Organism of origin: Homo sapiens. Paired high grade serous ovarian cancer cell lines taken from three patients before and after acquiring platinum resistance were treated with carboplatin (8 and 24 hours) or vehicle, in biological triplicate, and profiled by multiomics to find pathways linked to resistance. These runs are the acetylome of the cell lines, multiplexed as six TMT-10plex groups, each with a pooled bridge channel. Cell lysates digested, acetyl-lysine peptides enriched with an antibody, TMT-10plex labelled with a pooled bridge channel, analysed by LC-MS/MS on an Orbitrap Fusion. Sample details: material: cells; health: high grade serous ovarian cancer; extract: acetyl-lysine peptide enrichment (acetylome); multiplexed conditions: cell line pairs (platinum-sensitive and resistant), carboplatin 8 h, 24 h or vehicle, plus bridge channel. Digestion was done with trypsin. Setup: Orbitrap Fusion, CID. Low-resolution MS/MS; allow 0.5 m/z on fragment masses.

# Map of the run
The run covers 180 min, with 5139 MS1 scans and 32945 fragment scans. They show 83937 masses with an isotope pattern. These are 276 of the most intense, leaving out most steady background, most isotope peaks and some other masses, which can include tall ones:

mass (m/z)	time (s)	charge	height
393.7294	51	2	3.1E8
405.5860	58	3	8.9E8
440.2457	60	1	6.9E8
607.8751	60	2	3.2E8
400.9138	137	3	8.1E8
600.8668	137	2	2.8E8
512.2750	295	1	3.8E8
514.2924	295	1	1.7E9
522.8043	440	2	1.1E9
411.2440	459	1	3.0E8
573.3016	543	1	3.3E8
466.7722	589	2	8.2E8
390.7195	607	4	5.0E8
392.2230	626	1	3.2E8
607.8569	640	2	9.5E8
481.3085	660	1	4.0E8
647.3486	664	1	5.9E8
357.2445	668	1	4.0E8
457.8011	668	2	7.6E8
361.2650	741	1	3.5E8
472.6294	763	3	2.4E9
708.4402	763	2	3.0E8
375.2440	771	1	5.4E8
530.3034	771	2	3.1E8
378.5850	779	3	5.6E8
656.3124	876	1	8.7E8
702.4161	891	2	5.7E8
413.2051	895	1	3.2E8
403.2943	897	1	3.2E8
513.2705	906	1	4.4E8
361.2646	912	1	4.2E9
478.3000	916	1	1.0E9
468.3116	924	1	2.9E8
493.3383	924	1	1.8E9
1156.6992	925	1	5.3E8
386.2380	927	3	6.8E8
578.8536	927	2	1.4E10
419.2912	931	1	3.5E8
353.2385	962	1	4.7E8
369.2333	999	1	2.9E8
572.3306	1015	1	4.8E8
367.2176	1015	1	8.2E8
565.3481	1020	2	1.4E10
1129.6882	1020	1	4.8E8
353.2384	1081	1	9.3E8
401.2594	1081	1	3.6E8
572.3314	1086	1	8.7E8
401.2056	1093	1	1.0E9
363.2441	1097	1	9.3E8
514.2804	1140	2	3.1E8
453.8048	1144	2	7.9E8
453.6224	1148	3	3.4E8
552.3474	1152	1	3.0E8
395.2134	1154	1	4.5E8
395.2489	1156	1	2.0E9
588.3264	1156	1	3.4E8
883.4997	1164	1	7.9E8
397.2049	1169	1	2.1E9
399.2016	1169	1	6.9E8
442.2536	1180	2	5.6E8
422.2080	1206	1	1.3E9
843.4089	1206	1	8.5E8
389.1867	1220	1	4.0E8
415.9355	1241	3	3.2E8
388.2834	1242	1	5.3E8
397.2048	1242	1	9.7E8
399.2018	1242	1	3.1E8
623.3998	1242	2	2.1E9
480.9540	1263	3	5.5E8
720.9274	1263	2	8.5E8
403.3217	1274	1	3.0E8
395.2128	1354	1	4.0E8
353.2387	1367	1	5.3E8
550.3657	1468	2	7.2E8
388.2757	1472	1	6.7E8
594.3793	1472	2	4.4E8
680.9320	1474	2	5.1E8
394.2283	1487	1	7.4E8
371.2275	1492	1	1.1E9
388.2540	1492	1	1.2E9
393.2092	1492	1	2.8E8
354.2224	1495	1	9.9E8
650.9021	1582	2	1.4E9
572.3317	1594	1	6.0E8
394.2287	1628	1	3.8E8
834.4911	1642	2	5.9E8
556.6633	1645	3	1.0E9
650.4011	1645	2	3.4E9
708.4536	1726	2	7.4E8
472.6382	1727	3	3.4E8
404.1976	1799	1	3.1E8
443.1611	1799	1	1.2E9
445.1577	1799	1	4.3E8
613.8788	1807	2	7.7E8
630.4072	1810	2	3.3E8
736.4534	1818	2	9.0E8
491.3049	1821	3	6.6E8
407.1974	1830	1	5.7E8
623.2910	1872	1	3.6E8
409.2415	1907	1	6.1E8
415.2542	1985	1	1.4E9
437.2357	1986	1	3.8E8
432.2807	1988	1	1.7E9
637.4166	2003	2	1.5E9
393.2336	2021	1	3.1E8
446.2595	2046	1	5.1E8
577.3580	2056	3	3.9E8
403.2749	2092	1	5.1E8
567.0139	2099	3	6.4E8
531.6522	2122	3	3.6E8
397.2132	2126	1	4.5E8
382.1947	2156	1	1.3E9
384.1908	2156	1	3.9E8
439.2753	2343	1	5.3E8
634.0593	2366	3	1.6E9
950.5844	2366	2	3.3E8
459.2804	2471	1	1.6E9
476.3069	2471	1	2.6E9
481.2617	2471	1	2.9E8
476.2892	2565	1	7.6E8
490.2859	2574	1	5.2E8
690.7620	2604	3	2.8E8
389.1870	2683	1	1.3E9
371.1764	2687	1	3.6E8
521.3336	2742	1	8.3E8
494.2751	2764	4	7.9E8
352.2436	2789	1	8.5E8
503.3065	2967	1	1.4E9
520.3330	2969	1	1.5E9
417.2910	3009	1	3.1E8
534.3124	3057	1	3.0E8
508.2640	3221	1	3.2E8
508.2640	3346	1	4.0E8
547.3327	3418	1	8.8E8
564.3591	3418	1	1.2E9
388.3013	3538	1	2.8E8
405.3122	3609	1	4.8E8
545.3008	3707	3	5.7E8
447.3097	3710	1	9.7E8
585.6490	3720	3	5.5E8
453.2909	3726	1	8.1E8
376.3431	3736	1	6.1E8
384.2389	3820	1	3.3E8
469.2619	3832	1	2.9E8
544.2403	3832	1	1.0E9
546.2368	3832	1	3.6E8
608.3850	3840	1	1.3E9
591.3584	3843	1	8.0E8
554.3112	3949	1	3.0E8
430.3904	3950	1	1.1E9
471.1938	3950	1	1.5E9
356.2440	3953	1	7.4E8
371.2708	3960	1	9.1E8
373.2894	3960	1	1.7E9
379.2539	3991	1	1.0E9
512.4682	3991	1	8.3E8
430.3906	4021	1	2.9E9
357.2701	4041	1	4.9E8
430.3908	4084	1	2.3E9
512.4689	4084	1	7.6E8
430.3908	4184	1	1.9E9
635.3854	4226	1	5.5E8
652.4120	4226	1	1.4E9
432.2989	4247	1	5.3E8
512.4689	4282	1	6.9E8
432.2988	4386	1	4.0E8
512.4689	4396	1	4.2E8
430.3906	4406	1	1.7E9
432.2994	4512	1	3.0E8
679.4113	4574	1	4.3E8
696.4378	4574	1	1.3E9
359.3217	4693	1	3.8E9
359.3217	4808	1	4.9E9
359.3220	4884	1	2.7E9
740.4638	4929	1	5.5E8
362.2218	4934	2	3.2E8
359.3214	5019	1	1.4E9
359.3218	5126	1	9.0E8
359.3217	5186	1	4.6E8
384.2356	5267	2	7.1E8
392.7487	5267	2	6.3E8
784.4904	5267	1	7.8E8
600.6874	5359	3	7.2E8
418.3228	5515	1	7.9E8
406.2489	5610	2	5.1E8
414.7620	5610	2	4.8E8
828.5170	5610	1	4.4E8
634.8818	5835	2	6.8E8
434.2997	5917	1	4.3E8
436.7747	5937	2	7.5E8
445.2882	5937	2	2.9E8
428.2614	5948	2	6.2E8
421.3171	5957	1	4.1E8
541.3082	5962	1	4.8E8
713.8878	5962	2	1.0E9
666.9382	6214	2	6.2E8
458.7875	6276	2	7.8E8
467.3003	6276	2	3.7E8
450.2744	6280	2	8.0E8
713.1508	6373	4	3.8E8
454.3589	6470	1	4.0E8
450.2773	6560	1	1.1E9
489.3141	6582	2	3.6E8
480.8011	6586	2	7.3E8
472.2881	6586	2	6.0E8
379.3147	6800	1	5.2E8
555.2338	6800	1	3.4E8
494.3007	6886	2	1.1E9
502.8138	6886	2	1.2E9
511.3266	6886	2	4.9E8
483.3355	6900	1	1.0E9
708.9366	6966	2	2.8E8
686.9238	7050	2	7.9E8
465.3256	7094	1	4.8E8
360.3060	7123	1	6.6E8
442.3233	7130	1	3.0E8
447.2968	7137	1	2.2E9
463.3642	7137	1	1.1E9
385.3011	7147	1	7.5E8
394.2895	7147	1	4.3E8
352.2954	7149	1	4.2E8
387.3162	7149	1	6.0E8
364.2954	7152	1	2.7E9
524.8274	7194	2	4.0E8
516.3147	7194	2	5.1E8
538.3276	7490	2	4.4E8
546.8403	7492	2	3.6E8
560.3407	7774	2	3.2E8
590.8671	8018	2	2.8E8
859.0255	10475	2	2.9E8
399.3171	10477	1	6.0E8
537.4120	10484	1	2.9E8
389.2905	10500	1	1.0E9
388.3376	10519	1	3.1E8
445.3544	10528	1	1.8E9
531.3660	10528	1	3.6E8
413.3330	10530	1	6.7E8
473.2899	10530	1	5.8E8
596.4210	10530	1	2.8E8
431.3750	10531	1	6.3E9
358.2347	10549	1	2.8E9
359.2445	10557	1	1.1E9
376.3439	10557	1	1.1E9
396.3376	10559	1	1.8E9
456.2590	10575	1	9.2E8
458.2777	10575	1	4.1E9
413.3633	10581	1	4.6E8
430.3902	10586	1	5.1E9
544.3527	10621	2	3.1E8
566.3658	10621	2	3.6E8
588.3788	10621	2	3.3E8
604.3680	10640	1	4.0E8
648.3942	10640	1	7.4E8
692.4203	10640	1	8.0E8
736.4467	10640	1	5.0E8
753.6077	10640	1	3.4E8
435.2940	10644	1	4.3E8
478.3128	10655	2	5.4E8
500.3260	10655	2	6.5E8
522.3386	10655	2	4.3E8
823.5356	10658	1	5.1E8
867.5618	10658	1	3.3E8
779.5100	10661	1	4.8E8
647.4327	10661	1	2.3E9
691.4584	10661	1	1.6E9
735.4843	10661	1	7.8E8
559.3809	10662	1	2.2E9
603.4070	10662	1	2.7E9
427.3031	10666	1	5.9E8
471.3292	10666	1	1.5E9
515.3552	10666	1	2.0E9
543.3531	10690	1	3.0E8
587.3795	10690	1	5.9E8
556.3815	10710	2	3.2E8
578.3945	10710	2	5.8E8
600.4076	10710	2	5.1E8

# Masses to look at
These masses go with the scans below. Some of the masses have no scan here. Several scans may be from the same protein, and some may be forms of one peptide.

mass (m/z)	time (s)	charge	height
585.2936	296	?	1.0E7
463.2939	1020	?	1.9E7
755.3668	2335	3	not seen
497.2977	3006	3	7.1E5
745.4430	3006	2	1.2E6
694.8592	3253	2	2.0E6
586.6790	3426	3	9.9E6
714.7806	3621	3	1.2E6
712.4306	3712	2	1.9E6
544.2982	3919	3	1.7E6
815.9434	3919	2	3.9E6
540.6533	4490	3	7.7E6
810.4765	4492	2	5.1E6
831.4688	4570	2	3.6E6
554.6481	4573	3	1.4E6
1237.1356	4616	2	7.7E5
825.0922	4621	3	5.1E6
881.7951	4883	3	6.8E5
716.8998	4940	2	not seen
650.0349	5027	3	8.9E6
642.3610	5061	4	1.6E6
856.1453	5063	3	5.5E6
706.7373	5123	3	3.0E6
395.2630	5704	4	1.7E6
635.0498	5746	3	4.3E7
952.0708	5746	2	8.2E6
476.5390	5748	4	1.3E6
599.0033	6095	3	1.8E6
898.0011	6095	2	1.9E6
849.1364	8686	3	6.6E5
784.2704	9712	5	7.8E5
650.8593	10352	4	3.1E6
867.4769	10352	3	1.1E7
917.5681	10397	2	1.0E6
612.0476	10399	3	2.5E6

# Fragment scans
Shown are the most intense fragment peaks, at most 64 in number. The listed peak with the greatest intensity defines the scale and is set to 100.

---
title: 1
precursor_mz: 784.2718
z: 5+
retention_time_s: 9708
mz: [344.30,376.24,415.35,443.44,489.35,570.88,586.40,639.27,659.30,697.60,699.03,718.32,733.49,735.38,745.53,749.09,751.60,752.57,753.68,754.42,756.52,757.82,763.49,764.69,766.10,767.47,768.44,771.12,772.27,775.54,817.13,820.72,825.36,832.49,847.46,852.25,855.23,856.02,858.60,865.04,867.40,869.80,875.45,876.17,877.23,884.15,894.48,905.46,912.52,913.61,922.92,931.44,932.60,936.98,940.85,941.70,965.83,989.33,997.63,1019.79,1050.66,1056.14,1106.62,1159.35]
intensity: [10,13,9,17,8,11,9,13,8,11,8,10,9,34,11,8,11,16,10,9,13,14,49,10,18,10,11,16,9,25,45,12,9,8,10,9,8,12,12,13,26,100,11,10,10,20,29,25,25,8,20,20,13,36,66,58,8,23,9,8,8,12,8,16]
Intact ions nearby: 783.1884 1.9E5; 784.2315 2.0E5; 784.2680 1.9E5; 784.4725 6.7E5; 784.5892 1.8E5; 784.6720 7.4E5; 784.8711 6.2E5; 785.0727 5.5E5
Annotation: y16(2+) (940.85) | y21(3+) (817.13) | b10(2+) or b5-NH3 (735.38) | y8 (867.40) | y15(2+) (884.15) | b2 (443.44) | y29(3+) or y20-H2O(2+) (1159.35) | b5 (752.57) | b4 (639.27) | b1 (344.30) | a2 (415.35) | b8 or y17(2+) (997.63) | b15(2+) (1019.79) | y22(3+) (855.23)
Peptide: [TMT6plex]-NVPVITGSK[TMT6plex]DLQNVNITLRILFRPVASQLPR
Confidence in the match: 90%
Source protein: Prohibitin 1 (PHB1, P35232)

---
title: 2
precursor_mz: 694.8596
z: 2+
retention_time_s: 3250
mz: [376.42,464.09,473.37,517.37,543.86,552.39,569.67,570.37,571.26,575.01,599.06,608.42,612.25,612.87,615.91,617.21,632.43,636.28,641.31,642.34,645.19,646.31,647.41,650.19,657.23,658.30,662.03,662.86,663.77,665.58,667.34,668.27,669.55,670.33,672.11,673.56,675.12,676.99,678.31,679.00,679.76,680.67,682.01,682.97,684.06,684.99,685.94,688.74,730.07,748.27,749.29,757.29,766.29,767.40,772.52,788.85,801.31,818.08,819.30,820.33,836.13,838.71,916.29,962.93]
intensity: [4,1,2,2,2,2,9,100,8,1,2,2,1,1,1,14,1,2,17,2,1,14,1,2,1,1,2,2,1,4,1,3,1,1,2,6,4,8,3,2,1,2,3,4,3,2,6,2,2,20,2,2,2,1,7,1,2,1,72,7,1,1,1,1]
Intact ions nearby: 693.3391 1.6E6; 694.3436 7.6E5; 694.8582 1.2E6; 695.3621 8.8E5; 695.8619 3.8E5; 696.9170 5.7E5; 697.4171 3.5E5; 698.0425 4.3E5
Annotation: y3 (570.37) | b7 (819.30) | b6 (748.27) | y4 (641.31) | b5 (617.21) | y3+i (571.26) | y5 (772.52) | b7+i (820.33) | prec-H2O(2+) (685.94) | y9(2+) (608.42) | y4+i (642.34) | b6+i (749.29)
Peptide: [Acetyl]-MESGK[Acetyl]MAPPK[TMT6plex]
Confidence in the match: 99%
Source protein: Transcription initiation factor TFIID subunit 9B (TAF9B, Q9HBM6)

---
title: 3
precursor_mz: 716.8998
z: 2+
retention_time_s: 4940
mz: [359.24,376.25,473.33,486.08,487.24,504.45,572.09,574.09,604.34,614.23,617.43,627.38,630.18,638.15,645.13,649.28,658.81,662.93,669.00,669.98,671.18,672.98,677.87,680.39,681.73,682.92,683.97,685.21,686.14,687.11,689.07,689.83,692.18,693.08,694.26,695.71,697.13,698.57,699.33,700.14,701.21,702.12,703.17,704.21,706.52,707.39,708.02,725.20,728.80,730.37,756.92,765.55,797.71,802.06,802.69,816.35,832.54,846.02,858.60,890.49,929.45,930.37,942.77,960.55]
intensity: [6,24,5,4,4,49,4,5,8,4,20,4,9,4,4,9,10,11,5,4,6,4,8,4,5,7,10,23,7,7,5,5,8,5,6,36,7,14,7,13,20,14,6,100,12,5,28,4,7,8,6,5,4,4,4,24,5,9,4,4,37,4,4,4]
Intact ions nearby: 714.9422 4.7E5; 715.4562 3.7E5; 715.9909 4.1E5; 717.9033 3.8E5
Annotation: y2 (504.45) | b7 (929.45) | prec-H2O(2+) (708.02) | y1 (376.25) | b6 (816.35) | b5-H2O (685.21) | y3 (617.43) | y4 (730.37) | b5-H2O+i (686.14) | y1-NH3 (359.24) | b3 (473.33) | y6 (960.55) | b7+i (930.37)
Peptide: [Acetyl]-MEK[Acetyl]TELIQK[TMT6plex]
Confidence in the match: 99%
Source protein: 14-3-3 protein theta (YWHAQ, P27348)

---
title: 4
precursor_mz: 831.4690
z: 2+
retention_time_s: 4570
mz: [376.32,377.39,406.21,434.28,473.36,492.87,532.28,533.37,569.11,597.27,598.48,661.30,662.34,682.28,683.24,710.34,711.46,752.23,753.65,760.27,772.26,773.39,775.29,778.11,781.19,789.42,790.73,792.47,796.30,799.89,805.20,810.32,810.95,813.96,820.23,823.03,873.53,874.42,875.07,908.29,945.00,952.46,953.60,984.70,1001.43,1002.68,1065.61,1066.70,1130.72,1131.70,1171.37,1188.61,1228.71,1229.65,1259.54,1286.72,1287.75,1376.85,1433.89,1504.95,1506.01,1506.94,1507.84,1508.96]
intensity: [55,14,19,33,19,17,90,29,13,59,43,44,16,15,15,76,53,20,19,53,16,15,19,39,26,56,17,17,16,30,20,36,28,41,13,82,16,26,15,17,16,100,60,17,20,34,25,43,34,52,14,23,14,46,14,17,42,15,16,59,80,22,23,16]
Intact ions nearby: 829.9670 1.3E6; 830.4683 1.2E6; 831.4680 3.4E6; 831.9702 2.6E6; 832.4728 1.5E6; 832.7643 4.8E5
Annotation: y6 (952.46) | y3 (532.28) | b4 (710.34) | y6+i (953.60) | b3 (597.27) | y5 (789.42) | y1 (376.32) | y4 (661.30) | b2 (434.28) | y7 (1065.61) | b6 (1001.43) | a2 (406.21) | b9 (1286.72) | y4+i (662.34) | b5 (873.53) | a4 (682.28) | y8 (1228.71) | y1+i (377.39)
Peptide: [TMT6plex]-GFYIYQEGVK[TMT6plex]
Confidence in the match: 99%
Source protein: Trifunctional enzyme subunit alpha, mitochondrial (HADHA, P40939)

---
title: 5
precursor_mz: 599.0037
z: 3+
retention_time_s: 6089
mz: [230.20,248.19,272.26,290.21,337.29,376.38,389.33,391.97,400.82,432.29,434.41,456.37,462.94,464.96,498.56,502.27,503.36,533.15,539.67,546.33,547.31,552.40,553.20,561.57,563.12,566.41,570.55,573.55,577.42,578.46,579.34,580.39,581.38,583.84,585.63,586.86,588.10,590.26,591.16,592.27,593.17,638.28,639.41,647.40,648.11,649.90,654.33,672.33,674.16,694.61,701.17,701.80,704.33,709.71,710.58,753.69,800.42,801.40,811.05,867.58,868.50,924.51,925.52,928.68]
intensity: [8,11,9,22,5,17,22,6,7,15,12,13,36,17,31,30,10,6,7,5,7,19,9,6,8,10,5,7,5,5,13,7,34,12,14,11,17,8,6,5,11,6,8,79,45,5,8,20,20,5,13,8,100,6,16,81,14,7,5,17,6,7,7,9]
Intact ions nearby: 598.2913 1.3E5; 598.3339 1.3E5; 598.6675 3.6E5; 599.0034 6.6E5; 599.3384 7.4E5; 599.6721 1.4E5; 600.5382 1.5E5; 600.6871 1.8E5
Annotation: b4 or b10(2+) (704.33) | b11(2+) (753.69) | b9(2+) (647.40) | b6(2+) (462.94) | b7(2+) (498.56) | y4 (502.27) | y2 (290.21) | y3 (389.33) | y5 (672.33) | b5 (867.58) | y8(2+) (464.96) | y6 (800.42) | prec-H2O(3+) (593.17) | y4+i (503.36) | y8 (928.68) | y5-H2O (654.33) | y6(2+) (400.82) | b6 (924.51) | y6+i (801.40) | b5+i (868.50) | y9(2+) (546.33) | b12(2+) (811.05)
Peptide: [TMT6plex]-FVDLYGAQK[Acetyl]IVDR
Confidence in the match: 99%
Source protein: Trifunctional enzyme subunit alpha, mitochondrial (HADHA, P40939)

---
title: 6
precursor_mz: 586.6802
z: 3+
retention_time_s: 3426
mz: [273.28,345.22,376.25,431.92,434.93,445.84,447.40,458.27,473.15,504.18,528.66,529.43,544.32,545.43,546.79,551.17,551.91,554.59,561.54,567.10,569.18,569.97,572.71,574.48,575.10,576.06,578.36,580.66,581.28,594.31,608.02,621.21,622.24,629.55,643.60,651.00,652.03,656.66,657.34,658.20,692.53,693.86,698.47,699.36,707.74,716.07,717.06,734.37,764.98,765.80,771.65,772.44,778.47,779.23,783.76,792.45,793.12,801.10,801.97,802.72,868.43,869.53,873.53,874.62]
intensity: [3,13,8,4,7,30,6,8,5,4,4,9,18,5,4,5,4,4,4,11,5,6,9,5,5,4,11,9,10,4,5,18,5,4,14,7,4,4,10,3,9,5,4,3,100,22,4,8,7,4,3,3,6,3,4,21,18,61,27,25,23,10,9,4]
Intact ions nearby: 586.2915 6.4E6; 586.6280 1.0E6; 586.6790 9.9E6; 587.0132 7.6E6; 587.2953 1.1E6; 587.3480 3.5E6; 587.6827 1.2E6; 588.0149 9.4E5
Annotation: y11(2+) or b10(2+) (707.74) | b5(2+) (445.84) | y7 (868.43) | b11(2+) (792.45) | y4 (544.32) | b3 (621.21) | b9(2+) (643.60) | y2 (345.22) | y7+i (869.53) | y5 (657.34) | b5-NH3 (873.53) | prec-H2O(3+) (580.66) | b4 (734.37) | b2 (458.27) | y10(2+) (651.00) | y4+i (545.43) | b3+i (622.24) | y3 (473.15) | b5-NH3+i (874.62) | y5+i (658.20)
Peptide: [TMT6plex]-DLYIRPNIAQK[Acetyl]R
Confidence in the match: 99%
Source protein: FACT complex subunit SPT16 (SUPT16H, Q9Y5B9)

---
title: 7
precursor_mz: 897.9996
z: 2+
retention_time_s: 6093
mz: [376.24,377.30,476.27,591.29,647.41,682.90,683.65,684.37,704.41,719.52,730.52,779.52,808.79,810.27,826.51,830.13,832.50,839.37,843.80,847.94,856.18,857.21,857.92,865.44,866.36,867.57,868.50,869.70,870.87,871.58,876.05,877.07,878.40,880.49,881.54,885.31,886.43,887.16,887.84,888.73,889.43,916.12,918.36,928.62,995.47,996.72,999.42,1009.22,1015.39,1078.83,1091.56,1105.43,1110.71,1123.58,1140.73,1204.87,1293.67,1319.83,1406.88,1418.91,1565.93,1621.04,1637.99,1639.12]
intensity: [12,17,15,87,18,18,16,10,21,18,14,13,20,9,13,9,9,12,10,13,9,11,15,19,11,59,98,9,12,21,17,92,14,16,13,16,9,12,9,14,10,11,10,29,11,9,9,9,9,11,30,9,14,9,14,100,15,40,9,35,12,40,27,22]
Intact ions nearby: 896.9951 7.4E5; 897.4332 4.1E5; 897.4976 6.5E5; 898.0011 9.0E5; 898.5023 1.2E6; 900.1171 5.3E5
Annotation: y10 (1204.87) | b3 (591.29) | b5 (867.57) | y11 (1319.83) | b12 (1621.04) | y12 (1418.91) | y9 (1091.56) | y8 (928.62) | y7 (871.58) | b4 (704.41) | b1 (377.30) | b2 (476.27) | b9 (1293.67) | b7 (995.47) | b10 (1406.88) | b8 (1123.58)
Peptide: [TMT6plex]-FVDLYGAQK[Acetyl]IVDR
Confidence in the match: 99%
Source protein: Trifunctional enzyme subunit alpha, mitochondrial (HADHA, P40939)

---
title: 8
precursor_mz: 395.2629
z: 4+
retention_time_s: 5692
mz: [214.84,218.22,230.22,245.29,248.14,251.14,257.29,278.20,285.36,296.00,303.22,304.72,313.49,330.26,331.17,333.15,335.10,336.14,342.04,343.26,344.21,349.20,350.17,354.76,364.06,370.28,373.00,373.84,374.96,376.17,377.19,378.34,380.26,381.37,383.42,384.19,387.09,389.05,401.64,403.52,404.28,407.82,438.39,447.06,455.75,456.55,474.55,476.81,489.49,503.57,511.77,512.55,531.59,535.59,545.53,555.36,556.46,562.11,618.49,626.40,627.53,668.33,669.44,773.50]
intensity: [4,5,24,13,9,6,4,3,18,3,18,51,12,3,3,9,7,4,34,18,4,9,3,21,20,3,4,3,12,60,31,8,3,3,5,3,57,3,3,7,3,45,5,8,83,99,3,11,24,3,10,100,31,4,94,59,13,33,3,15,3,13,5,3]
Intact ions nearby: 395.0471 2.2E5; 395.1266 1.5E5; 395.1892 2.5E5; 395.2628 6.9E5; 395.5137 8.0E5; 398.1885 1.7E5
Annotation: y6(2+) (512.55) | b7(2+) (545.53) | y5(2+) (455.75) | y1 (376.17) | b3 (555.36) | y4(2+) (387.09) | y6(3+) (342.04) | y7(2+) (562.11) | y2 (489.49) | b7(3+) (364.06) | y3 (626.40) | b3+i (556.46) | b4 (668.33) | y2(2+) (245.29) | y7(3+) (374.96) | b6(2+) (476.81) | b4+i (669.44) | b2-H2O (438.39) | y4 (773.50) | y8(2+) (618.49) | y3+i (627.53)
Peptide: [TMT6plex]-IIVLHFHLK[TMT6plex]
Confidence in the match: 99%
Source protein: FACT complex subunit SPT16 (SUPT16H, Q9Y5B9)

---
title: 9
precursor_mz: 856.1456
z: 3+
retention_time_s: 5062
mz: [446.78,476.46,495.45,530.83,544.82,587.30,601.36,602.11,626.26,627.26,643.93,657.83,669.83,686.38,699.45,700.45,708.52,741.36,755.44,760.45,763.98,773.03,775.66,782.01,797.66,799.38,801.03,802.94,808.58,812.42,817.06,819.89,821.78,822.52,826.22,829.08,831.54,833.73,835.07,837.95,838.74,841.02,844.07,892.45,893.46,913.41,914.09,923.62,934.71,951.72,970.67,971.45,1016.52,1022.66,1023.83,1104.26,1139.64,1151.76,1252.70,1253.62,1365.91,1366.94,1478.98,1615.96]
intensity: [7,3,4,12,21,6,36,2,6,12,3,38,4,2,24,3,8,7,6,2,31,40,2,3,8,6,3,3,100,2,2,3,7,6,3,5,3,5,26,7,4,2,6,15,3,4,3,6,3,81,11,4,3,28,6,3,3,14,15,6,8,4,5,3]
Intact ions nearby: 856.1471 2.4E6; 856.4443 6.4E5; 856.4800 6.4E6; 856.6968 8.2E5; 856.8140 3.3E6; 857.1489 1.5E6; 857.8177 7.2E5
Annotation: b13(2+) (808.58) | y8 (951.72) | b12(2+) (773.03) | b10(2+) (657.83) | b9(2+) (601.36) | b12-H2O(2+) (763.98) | y9 (1022.66) | b11-H2O(2+) (699.45) | b8(2+) (544.82) | y11 (1252.70) | b6 (892.45) | y10 (1151.76) | y5 or y11(2+) (627.26) | b16(2+) (970.67) | b11(2+) (708.52) | y12 (1365.91) | b6(2+) (446.78) | y6 (741.36) | y15(2+) (837.95) | y11+i (1253.62) | y9+i (1023.83) | b5 (755.44) | y13 (1478.98) | b7(2+) (495.45) | y12+i (1366.94) | b18(2+) (1104.26) | y8(2+) (476.46) | b6+i (893.46) | b13 (1615.96) | b19(2+) (1139.64)
Peptide: [TMT6plex]-VAPEEHPVLLTEAPLNPK[Acetyl]ANR
Confidence in the match: 99%
Source protein: Actin, cytoplasmic 2 (ACTG1, P63261) (or a close relative)

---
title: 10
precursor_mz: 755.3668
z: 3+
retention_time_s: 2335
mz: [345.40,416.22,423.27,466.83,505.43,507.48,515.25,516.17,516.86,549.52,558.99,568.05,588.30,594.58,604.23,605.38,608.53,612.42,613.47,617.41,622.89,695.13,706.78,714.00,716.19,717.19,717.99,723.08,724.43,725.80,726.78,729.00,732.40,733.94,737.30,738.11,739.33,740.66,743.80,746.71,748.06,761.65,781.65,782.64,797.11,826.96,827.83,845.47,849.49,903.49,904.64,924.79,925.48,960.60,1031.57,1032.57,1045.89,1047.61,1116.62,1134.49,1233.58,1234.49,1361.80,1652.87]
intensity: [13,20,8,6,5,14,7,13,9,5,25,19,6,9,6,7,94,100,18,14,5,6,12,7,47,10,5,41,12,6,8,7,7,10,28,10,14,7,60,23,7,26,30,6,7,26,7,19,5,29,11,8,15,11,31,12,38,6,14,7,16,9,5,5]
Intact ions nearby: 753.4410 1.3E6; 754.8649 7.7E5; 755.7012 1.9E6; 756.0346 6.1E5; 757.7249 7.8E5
Annotation: y5 (612.42) | b9-H2O(2+) (608.53) | b16(2+) (1045.89) | y8 (1031.57) | y7 (903.49) | b11(2+) (761.65) | b12(2+) (826.96) | b8-H2O(2+) (558.99) | y3 (416.22) | b8(2+) (568.05) | b5 (845.47) | y5+i (613.47) | b9 (1233.58) | b8-H2O (1116.62) | b9(2+) (617.41) | y8(2+) (516.17) | y2 (345.40) | y8+i (1032.57) | y7+i (904.64) | b15(2+) (960.60) | b9+i (1234.49) | b14(2+) (924.79) | b5(2+) (423.27) | b8 (1134.49) | y4 (515.25) | b3 (588.30) | b6(2+) (466.83) | b7 (1047.61) | b12 (1652.87) | b10 (1361.80)
Peptide: [TMT6plex]-TEQQESDSVQC[Carbamidomethyl]MPVAK[Acetyl]R
Confidence in the match: 99%
Source protein: Nucleus accumbens-associated protein 1 (NACC1, Q96RE7)

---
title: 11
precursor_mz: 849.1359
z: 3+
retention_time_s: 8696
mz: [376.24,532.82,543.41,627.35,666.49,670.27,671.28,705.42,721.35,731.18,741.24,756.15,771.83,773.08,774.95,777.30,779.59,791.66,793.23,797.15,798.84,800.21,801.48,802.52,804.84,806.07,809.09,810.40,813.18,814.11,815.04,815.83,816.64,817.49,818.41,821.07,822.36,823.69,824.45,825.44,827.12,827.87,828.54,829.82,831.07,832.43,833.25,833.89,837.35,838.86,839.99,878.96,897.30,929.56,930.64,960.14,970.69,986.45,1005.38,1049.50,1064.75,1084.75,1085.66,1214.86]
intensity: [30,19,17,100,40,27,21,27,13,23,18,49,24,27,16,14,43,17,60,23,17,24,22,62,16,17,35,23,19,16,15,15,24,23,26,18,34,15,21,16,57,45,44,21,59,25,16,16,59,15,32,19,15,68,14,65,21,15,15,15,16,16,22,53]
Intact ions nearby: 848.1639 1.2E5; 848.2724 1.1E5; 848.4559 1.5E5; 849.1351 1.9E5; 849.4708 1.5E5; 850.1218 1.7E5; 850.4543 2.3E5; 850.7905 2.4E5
Annotation: y5 (627.35) | b16(2+) (960.14) | y15(2+) (837.35) | b9 (1214.86) | y12(2+) (666.49) | b14(2+) (818.41) | y13(2+) (731.18) | b8 (1085.66) | y9(2+) (532.82) | y19(2+) or y9 (1064.75) | b7 (986.45)
Peptide: [TMT6plex]-MGLVDQLVEPLGPGLK[Acetyl]PPEER
Confidence in the match: 90%
Source protein: Trifunctional enzyme subunit alpha, mitochondrial (HADHA, P40939)

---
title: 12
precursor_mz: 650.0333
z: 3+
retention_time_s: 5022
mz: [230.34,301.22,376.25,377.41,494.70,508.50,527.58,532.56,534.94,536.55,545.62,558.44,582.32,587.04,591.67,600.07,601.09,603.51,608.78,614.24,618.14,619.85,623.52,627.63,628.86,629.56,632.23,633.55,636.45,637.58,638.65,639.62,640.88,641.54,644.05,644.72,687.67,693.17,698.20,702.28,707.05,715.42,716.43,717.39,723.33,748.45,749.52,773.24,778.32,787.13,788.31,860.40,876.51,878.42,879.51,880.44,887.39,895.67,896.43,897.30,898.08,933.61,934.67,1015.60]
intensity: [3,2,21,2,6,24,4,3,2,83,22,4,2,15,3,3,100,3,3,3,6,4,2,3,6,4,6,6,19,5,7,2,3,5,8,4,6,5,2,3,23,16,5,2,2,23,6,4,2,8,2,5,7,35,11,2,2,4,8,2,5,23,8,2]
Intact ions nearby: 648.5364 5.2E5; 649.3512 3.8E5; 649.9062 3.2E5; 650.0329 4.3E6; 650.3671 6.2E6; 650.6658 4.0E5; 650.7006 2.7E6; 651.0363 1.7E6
Annotation: b9(2+) (601.09) | b8(2+) (536.55) | b6 (878.42) | b7(2+) (508.50) | y6 (933.61) | b11(2+) (707.05) | y4 (748.45) | y1 (376.25) | b5 (715.42) | b6+i (879.51) | prec-H2O(3+) (644.05) | y6+i (934.67) | y5 (876.51) | y4+i (749.52) | b5+i (716.43) | b7 (1015.60) | y1+i (377.41) | b1 (301.22)
Peptide: [TMT6plex]-ALMGLYHGQVLC[Carbamidomethyl]K[TMT6plex]
Confidence in the match: 99%
Source protein: Trifunctional enzyme subunit alpha, mitochondrial (HADHA, P40939)

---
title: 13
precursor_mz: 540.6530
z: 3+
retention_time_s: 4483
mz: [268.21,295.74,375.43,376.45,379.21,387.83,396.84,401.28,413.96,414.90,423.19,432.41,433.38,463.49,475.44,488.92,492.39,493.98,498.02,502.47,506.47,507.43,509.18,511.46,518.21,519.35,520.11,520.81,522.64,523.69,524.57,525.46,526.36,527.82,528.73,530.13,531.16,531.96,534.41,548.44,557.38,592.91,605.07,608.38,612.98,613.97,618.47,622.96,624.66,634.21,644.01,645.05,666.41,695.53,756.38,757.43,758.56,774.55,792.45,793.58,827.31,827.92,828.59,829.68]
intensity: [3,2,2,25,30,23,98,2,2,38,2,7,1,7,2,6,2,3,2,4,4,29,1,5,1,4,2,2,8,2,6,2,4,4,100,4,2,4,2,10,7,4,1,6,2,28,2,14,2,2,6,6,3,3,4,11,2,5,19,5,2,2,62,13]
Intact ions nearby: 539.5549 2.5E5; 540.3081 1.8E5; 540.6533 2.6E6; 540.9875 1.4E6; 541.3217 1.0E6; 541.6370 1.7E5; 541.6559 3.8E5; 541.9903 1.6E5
Annotation: y5(2+) (396.84) | b6 (828.59) | b6(2+) (414.90) | b5(2+) (379.21) | y2 (507.43) | b10-H2O(2+) (613.97) | y1 (376.45) | y5-H2O(2+) (387.83) | y5 (792.45) | b10(2+) (622.96) | b6+i (829.68) | b5 (757.43) | b9-H2O(2+) (548.44) | b9(2+) (557.38) | y6(2+) (432.41) | y7(2+) (488.92) | y3 (608.38) | y5+i (793.58) | y4 (695.53) | b5+i (758.56)
Peptide: [TMT6plex]-EITALAPSTMK[TMT6plex]
Confidence in the match: 99%
Source protein: Actin, cytoplasmic 2 (ACTG1, P63261) (or a close relative)

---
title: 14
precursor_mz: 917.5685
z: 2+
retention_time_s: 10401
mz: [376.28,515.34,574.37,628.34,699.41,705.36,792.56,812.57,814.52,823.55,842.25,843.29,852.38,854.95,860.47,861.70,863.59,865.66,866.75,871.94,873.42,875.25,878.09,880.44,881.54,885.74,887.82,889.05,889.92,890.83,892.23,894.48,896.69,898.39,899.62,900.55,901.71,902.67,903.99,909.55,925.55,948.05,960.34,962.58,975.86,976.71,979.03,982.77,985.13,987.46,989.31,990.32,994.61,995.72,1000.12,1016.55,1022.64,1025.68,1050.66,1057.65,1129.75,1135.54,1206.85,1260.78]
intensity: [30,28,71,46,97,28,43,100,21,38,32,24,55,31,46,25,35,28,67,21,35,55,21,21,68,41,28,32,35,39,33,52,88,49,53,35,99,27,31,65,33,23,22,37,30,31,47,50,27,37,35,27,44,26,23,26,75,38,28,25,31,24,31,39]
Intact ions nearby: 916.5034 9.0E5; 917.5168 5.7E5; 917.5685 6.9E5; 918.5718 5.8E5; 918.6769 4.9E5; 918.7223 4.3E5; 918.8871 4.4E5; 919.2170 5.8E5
Annotation: b6 (812.57) | b5 (699.41) | y7 (1022.64) | y3 (574.37) | y6 (909.55) | y5 (852.38) | b8 (982.77) | b4 (628.34) | b10 (1260.78) | b9 (1129.75) | y9 (1206.85) | y1 (376.28) | b3 (515.34) | y4 (705.36)
Peptide: [TMT6plex]-TALLAIIGFMPTK[TMT6plex]
Confidence in the match: 99%
Source protein: Ubiquitin-conjugating enzyme E2 J1 (UBE2J1, Q9Y385)

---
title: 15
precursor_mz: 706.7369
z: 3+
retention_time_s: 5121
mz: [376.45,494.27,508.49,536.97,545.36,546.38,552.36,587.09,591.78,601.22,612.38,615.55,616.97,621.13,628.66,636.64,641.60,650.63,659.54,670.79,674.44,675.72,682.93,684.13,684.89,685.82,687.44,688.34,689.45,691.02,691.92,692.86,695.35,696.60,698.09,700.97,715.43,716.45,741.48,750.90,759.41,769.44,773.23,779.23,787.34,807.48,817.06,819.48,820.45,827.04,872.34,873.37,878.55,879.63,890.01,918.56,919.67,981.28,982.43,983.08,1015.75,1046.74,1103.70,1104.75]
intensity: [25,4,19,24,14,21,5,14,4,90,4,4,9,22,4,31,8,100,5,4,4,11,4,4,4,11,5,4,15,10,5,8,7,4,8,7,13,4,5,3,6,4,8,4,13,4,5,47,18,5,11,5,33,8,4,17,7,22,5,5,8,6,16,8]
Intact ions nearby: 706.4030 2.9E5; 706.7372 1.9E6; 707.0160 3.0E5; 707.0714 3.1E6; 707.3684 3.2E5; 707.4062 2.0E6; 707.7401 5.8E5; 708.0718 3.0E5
Against scan 12, the neutral mass is about 170.11 Da heavier. Shared peaks include that scan's b5, b6, b7(2+), b8(2+), b9(2+) and y1. Moved by the same mass: scan 12's y4 to 918.56 (y5 here), y5 to 1046.74 (y6 here), y6 to 1103.70 (y7 here).
Annotation: b10(2+) (650.63) | b9(2+) (601.22) | y4 (819.48) | b6 (878.55) | y1 (376.45) | b8(2+) (536.97) | y8(2+) (621.13) | y2 (546.38) | b7(2+) (508.49) | y4+i (820.45) | y5 (918.56) | y7 (1103.70) | y3-NH3 (689.45) | b3 (545.36) | b5 (715.43) | y11(2+) or b12(2+) (787.34) | b13(2+) (872.34) | b10-H2O(2+) (641.60) | b6+i (879.63) | b11-H2O(2+) (698.09) | y7+i (1104.75) | y5+i (919.67) | y6 (1046.74) | a5 (687.44) | y7(2+) (552.36) | b5+i (716.45)
Peptide: [TMT6plex]-ALMGLYHGQVLC[Carbamidomethyl]K[Acetyl]K[TMT6plex]
Confidence in the match: 99%
Source protein: Trifunctional enzyme subunit alpha, mitochondrial (HADHA, P40939)

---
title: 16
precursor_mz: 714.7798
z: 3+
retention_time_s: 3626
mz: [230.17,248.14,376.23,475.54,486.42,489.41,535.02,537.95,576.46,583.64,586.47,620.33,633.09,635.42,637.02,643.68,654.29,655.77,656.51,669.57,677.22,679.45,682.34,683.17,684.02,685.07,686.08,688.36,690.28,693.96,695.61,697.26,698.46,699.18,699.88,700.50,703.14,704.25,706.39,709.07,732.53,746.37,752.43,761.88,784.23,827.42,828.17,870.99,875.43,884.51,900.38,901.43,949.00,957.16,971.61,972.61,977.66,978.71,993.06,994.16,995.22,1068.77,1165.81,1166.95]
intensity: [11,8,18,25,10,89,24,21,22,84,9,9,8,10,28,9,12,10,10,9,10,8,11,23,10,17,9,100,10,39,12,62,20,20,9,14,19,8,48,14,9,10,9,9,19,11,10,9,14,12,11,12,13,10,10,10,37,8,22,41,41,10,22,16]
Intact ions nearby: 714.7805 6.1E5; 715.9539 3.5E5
Annotation: y2 (489.41) | y8(2+) (583.64) | b4 (977.66) | y7(2+) (535.02) | y3 (576.46) | y8 (1165.81) | b5(2+) (537.95) | b8(2+) (699.18) | b9(2+) (784.23) | y1 (376.23) | y8+i (1166.95) | prec-H2O(3+) (709.07) | y7 (1068.77) | y6 (971.61) | y6(2+) (486.42) | b6(2+) (586.47) | b3 (620.33) | b4+i (978.71)
Peptide: [TMT6plex]-LNYK[TMT6plex]PPPQK[Acetyl]SLK[TMT6plex]
Confidence in the match: 99%
Source protein: Rho GDP-dissociation inhibitor 2 (ARHGDIB, P52566)

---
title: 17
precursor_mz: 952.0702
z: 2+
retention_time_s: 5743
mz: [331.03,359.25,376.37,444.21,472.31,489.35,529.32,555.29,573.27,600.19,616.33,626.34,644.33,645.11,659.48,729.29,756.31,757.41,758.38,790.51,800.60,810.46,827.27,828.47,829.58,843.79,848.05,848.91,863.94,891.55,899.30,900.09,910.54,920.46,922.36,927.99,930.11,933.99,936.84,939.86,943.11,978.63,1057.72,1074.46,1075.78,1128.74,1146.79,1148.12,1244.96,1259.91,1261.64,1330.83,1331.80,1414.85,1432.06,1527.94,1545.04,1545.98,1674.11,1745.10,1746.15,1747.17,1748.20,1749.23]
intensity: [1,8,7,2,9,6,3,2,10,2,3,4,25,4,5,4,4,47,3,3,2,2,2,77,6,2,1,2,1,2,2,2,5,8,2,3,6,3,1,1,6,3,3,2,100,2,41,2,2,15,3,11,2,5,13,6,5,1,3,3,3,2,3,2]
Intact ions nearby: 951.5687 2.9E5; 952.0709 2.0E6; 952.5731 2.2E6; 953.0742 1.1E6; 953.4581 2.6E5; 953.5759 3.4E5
Relative to scan 13, the neutral mass is about 283.19 Da heavier. Recurring here: scan 13's b5, b6 and y1. Moved by the same mass: that scan's y2 to 790.51 (y4 here), y3 to 891.55 (y5 here), y4 to 978.63 (y6 here), y5 to 1075.78 (y7 here).
Annotation: y7 (1075.78) | b6 (828.47) | b5 (757.41) | y8 (1146.79) | b4 (644.33) | y9 (1259.91) | y11 (1432.06) | y10 (1330.83) | b3 (573.27) | b2 (472.31) | y1 (376.37) | y2 (489.35) | b6+i (829.58) | prec-H2O(2+) (943.11) | y3 (659.48) | y12 (1545.04) | b4-H2O (626.34) | y4 (790.51) | b5+i (758.38) | y7-H2O (1057.72) | y6 (978.63) | a4 (616.33) | y10+i (1331.80) | y5 (891.55) | b6-H2O (810.46) | y8-H2O (1128.74) | y12+i (1545.98)
Peptide: [TMT6plex]-EITALAPSTMK[Acetyl]IK[TMT6plex]
Confidence in the match: 99%
Source protein: Actin, cytoplasmic 2 (ACTG1, P63261) (or a close relative)

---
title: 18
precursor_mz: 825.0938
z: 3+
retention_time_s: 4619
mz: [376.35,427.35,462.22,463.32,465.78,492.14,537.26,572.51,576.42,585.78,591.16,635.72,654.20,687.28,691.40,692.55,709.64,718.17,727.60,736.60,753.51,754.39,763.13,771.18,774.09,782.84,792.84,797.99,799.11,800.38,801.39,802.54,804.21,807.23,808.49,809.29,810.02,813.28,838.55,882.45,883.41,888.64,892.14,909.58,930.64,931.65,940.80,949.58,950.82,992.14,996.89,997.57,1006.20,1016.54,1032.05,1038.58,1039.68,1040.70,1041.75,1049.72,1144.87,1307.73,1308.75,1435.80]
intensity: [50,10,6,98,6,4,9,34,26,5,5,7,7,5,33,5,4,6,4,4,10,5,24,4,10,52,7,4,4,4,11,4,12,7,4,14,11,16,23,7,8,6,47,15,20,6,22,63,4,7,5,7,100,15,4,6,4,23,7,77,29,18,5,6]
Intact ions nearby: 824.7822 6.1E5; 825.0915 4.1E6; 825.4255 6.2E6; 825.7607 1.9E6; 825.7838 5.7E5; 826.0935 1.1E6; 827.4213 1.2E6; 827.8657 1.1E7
Annotation: b16(2+) (1006.20) | y2 (463.32) | b17(2+) (1049.72) | b15(2+) (949.58) | b12(2+) (782.84) | y1 (376.35) | b14(2+) (892.14) | b3 (572.51) | y4 (691.40) | y3 (576.42) | b17-H2O(2+) (1040.70) | y5 (838.55) | b10 (1307.73) | y6 (909.58) | b7 (1016.54) | b5 (801.39) | b12-H2O(2+) (774.09) | b8(2+) (537.26) | b6 (888.64) | b11 (1435.80) | y7 (1038.58) | y4+i (692.55) | b10+i (1308.75) | b5+i (802.54) | y7+i (1039.68)
Peptide: [TMT6plex]-QTIDNSQGAYQEAFDISK[TMT6plex]
Confidence in the match: 99%
Source protein: 14-3-3 protein theta (YWHAQ, P27348)

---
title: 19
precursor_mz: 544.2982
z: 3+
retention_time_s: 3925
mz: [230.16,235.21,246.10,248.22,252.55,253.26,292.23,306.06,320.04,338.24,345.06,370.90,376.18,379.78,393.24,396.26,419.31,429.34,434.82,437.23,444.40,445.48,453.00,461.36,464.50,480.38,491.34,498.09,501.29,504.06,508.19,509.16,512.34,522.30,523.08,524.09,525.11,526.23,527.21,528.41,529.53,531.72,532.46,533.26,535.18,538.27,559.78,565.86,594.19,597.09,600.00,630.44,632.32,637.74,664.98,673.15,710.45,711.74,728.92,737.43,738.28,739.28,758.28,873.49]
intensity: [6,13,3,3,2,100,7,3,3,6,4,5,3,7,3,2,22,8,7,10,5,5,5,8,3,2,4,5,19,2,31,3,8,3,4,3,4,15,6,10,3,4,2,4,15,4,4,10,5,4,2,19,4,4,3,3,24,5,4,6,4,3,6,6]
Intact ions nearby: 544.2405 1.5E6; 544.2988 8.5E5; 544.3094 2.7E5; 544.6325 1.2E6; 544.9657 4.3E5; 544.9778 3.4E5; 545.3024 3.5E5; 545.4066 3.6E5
Compared with scan 4, the neutral mass is about 31.05 Da lighter. The peaks in common include that scan's b4 and b5. Shifted by that mass: scan 4's y3 to 501.29 (y4 here), y4 to 630.44 (y5 here).
Annotation: b4 (710.45) | y5 (630.44) | y4 (501.29) | b7(2+) (565.86) | b5(2+) (437.23) | y7(2+) (461.36) | y6(2+) (379.78) | b5 (873.49) | y3 (444.40) | b10(2+) (728.92)
Peptide: [TMT6plex]-GFYIYQEGVK[Acetyl]R
Confidence in the match: 99%
Source protein: Trifunctional enzyme subunit alpha, mitochondrial (HADHA, P40939)

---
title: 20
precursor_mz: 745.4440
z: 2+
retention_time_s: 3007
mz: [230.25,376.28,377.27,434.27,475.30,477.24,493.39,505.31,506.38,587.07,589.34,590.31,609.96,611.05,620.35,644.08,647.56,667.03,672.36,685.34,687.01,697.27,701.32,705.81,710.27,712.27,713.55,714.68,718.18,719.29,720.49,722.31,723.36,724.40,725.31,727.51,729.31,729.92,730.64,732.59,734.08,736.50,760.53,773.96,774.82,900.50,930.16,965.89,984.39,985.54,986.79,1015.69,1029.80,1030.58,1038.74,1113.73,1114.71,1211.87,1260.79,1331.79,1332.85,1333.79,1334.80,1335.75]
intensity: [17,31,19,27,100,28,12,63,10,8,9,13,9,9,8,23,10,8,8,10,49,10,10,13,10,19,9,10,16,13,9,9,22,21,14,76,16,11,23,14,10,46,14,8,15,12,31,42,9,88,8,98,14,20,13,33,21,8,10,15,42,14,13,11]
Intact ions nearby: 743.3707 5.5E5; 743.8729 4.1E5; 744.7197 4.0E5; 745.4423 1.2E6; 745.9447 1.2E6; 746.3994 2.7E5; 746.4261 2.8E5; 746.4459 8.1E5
Annotation: y2 (475.30) | b7 (1015.69) | y6 (985.54) | b3 (505.31) | prec-H2O(2+) (736.50) | y8 (1113.73) | y1 (376.28) | a3 (477.24) | b2 (434.27) | b5-H2O (712.27) | y4 (760.53) | y3 (590.31) | b6 (900.50) | y6(2+) (493.39) | b3+i (506.38)
Peptide: [TMT6plex]-FGAPQK[Acetyl]DVK[TMT6plex]
Confidence in the match: 99%
Source protein: Trifunctional enzyme subunit alpha, mitochondrial (HADHA, P40939)

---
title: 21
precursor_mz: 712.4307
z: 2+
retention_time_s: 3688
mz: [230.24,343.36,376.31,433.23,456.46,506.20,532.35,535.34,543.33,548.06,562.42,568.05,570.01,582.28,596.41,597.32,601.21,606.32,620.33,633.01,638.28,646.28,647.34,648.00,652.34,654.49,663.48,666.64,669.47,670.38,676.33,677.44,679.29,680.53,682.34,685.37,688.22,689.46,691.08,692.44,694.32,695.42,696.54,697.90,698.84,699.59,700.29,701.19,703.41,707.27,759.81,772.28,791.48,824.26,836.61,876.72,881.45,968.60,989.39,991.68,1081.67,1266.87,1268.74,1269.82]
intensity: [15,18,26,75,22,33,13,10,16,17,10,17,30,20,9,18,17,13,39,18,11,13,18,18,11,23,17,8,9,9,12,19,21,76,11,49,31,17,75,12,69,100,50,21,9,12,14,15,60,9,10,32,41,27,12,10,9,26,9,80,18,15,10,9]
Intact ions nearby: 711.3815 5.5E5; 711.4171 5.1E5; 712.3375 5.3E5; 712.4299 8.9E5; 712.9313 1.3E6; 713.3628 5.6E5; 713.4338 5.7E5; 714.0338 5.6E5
Annotation: b6 (991.68) | y2 (433.23) | prec-H2O(2+) (703.41) | y6 (968.60) | y1 (376.31) | b2 (456.46) | b1 (343.36) | y7 (1081.67) | b3 (543.33) | b5 (876.72) | y5 (881.45)
Peptide: [TMT6plex]-LLSYK[Acetyl]DGK[TMT6plex]
Confidence in the match: 99%
Source protein: Nucleolar protein 14 (NOP14, P78316)

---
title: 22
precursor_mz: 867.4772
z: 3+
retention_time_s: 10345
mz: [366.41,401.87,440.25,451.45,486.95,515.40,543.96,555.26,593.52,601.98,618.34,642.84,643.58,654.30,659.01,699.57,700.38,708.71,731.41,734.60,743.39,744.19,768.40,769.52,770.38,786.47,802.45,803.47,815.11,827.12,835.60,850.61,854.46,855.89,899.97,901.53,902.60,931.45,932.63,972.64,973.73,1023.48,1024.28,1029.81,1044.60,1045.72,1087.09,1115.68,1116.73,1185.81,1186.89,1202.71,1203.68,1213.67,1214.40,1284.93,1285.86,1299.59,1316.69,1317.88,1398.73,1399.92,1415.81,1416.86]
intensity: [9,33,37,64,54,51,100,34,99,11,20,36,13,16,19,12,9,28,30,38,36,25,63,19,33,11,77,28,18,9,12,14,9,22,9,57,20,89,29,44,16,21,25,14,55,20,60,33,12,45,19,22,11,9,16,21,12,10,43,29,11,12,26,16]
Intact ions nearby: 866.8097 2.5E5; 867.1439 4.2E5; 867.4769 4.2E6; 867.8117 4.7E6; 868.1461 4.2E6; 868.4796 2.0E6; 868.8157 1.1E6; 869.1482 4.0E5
Annotation: y16(3+) or b10(2+) (543.96) | y8 (931.45) | b6 (802.45) | y7 (768.40) | b7 (901.53) | y9 (1044.60) | b11 (1185.81) | b8 (972.64) | y12 (1316.69) | b14-H2O(2+) (734.60) | y4 (440.25) | b12(2+) (642.84) | b14(2+) (743.39) | y5 (555.26) | y10 (1115.68) | b5 (731.41) | y12+i (1317.88) | y8+i (932.63) | b6+i (803.47) | y13(2+) (708.71) | y13 (1415.81) | y11 (1202.71) | b19(2+) (1023.48) | b12 (1284.93) | y9+i (1045.72) | b4 (618.34) | b7+i (902.60) | b11+i (1186.89) | y12(2+) (659.01) | y7+i (769.52) | y16(2+) (815.11) | y6 (654.30) | y13+i (1416.86) | b8+i (973.73) | b9 (1029.81) | y17(2+) (850.61) | b12+i (1285.86) | b16(2+) (835.60) | b13 or y13-NH3 (1398.73) | y15(2+) (786.47) | y11(2+) (601.98) | y11+i (1203.68) | b23(2+) (1213.67) | y18(2+) (899.97)
Peptide: [TMT6plex]-FGLALAVAGGVVNSALYNVDAGHR
Confidence in the match: 99%
Source protein: Prohibitin 1 (PHB1, P35232)

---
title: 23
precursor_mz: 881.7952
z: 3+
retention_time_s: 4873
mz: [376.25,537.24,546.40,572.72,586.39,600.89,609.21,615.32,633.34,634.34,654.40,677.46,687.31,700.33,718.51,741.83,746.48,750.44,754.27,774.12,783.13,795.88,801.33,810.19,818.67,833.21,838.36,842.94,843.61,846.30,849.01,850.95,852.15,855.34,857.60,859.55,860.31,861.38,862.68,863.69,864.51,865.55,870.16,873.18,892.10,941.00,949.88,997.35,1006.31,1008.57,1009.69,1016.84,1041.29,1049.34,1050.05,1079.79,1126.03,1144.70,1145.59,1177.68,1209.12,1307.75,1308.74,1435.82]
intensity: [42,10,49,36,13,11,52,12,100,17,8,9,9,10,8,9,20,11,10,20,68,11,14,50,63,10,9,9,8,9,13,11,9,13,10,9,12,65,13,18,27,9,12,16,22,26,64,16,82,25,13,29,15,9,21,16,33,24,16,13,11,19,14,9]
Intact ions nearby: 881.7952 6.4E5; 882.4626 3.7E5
Relative to scan 18, the neutral mass is about 170.10 Da heavier. Shared peaks include that scan's b5, b10, b11, b12(2+), b14(2+), b15(2+), b16(2+) and y1. Shifted by that mass: scan 18's y2 to 633.34 (y3 here), y3 to 746.48 (y4 here), y4 to 861.38 (y5 here), y5 to 1008.57 (y6 here), y6 to 1079.79 (y7 here).
Annotation: y3 (633.34) | b16(2+) (1006.31) | b12(2+) (783.13) | y5 (861.38) | b15(2+) (949.88) | b13(2+) (818.67) | y2 (546.40) | y1 (376.25) | b9(2+) (572.72) | y6 (1008.57) | b9 (1144.70) | b14(2+) (892.10) | y4 (746.48) | b10 (1307.75) | y3+i (634.34) | b9+i (1145.59) | y7 (1079.79) | b5 (801.33) | b10+i (1308.74) | y6+i (1009.69) | y3-H2O or y14(3+) (615.32) | y10(2+) (750.44) | b4 (687.31) | b11 (1435.82) | b10(2+) (654.40) | y5-H2O (843.61) | b11(2+) (718.51)
Peptide: [TMT6plex]-QTIDNSQGAYQEAFDISK[Acetyl]K[TMT6plex]
Confidence in the match: 99%
Source protein: 14-3-3 protein theta (YWHAQ, P27348)

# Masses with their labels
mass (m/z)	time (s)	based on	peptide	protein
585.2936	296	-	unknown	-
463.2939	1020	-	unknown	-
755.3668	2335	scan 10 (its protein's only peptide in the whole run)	[TMT6plex]-TEQQESDSVQC[Carbamidomethyl]MPVAK[Acetyl]R	NACC1 (rests on one peptide)
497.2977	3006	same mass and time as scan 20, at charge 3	[TMT6plex]-FGAPQK[Acetyl]DVK[TMT6plex]	HADHA
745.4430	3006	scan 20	[TMT6plex]-FGAPQK[Acetyl]DVK[TMT6plex]	HADHA
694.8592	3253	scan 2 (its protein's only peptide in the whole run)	[Acetyl]-MESGK[Acetyl]MAPPK[TMT6plex]	TAF9B (rests on one peptide)
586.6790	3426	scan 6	[TMT6plex]-DLYIRPNIAQK[Acetyl]R	SUPT16H
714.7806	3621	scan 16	[TMT6plex]-LNYK[TMT6plex]PPPQK[Acetyl]SLK[TMT6plex]	ARHGDIB
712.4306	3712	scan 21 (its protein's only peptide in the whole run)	[TMT6plex]-LLSYK[Acetyl]DGK[TMT6plex]	NOP14 (rests on one peptide)
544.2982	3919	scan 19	[TMT6plex]-GFYIYQEGVK[Acetyl]R	HADHA
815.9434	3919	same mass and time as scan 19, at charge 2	[TMT6plex]-GFYIYQEGVK[Acetyl]R	HADHA
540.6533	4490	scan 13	[TMT6plex]-EITALAPSTMK[TMT6plex]	ACTG1 (or a close relative)
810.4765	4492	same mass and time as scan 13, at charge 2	[TMT6plex]-EITALAPSTMK[TMT6plex]	ACTG1 (or a close relative)
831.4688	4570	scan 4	[TMT6plex]-GFYIYQEGVK[TMT6plex]	HADHA
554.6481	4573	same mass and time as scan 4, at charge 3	[TMT6plex]-GFYIYQEGVK[TMT6plex]	HADHA
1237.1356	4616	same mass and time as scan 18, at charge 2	[TMT6plex]-QTIDNSQGAYQEAFDISK[TMT6plex]	YWHAQ
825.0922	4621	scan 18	[TMT6plex]-QTIDNSQGAYQEAFDISK[TMT6plex]	YWHAQ
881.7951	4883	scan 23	[TMT6plex]-QTIDNSQGAYQEAFDISK[Acetyl]K[TMT6plex]	YWHAQ
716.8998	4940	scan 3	[Acetyl]-MEK[Acetyl]TELIQK[TMT6plex]	YWHAQ
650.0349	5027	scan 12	[TMT6plex]-ALMGLYHGQVLC[Carbamidomethyl]K[TMT6plex]	HADHA
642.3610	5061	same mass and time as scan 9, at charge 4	[TMT6plex]-VAPEEHPVLLTEAPLNPK[Acetyl]ANR	ACTG1 (or a close relative)
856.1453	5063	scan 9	[TMT6plex]-VAPEEHPVLLTEAPLNPK[Acetyl]ANR	ACTG1 (or a close relative)
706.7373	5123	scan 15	[TMT6plex]-ALMGLYHGQVLC[Carbamidomethyl]K[Acetyl]K[TMT6plex]	HADHA
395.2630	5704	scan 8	[TMT6plex]-IIVLHFHLK[TMT6plex]	SUPT16H
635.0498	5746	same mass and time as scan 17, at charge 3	[TMT6plex]-EITALAPSTMK[Acetyl]IK[TMT6plex]	ACTG1 (or a close relative)
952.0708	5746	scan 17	[TMT6plex]-EITALAPSTMK[Acetyl]IK[TMT6plex]	ACTG1 (or a close relative)
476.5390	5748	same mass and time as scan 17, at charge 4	[TMT6plex]-EITALAPSTMK[Acetyl]IK[TMT6plex]	ACTG1 (or a close relative)
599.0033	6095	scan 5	[TMT6plex]-FVDLYGAQK[Acetyl]IVDR	HADHA
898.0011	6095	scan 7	[TMT6plex]-FVDLYGAQK[Acetyl]IVDR	HADHA
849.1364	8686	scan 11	[TMT6plex]-MGLVDQLVEPLGPGLK[Acetyl]PPEER	HADHA
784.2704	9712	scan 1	[TMT6plex]-NVPVITGSK[TMT6plex]DLQNVNITLRILFRPVASQLPR	PHB1
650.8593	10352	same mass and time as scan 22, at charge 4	[TMT6plex]-FGLALAVAGGVVNSALYNVDAGHR	PHB1
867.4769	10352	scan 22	[TMT6plex]-FGLALAVAGGVVNSALYNVDAGHR	PHB1
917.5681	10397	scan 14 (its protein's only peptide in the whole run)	[TMT6plex]-TALLAIIGFMPTK[TMT6plex]	UBE2J1 (rests on one peptide)
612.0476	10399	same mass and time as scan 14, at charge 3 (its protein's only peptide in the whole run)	[TMT6plex]-TALLAIIGFMPTK[TMT6plex]	UBE2J1 (rests on one peptide)

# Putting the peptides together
- Scans 1 and 22: 2 peptides of Prohibitin 1 (PHB1, P35232). These scans cover residues 12-35 and 75-105 of its 272 residues.
- Scans 3, 18 and 23: 3 peptides of 14-3-3 protein theta (YWHAQ, P27348). These scans cover residues 1-9 and 140-158 of its 245 residues.
- Scans 4, 5, 7, 11, 12, 15, 19 and 20: 7 peptides of Trifunctional enzyme subunit alpha, mitochondrial (HADHA, P40939). These scans cover residues 215-235, 338-351, 354-362, 635-645 and 720-732 of its 763 residues.
- Scans 6 and 8: 2 peptides of FACT complex subunit SPT16 (SUPT16H, Q9Y5B9). These scans cover residues 664-675 and 717-725 of its 1047 residues.
- Scans 9, 13 and 17: 3 peptides of Actin, cytoplasmic 2 (ACTG1, P63261). These scans cover residues 96-116 and 316-328 of its 375 residues. Each could also come from a close relative.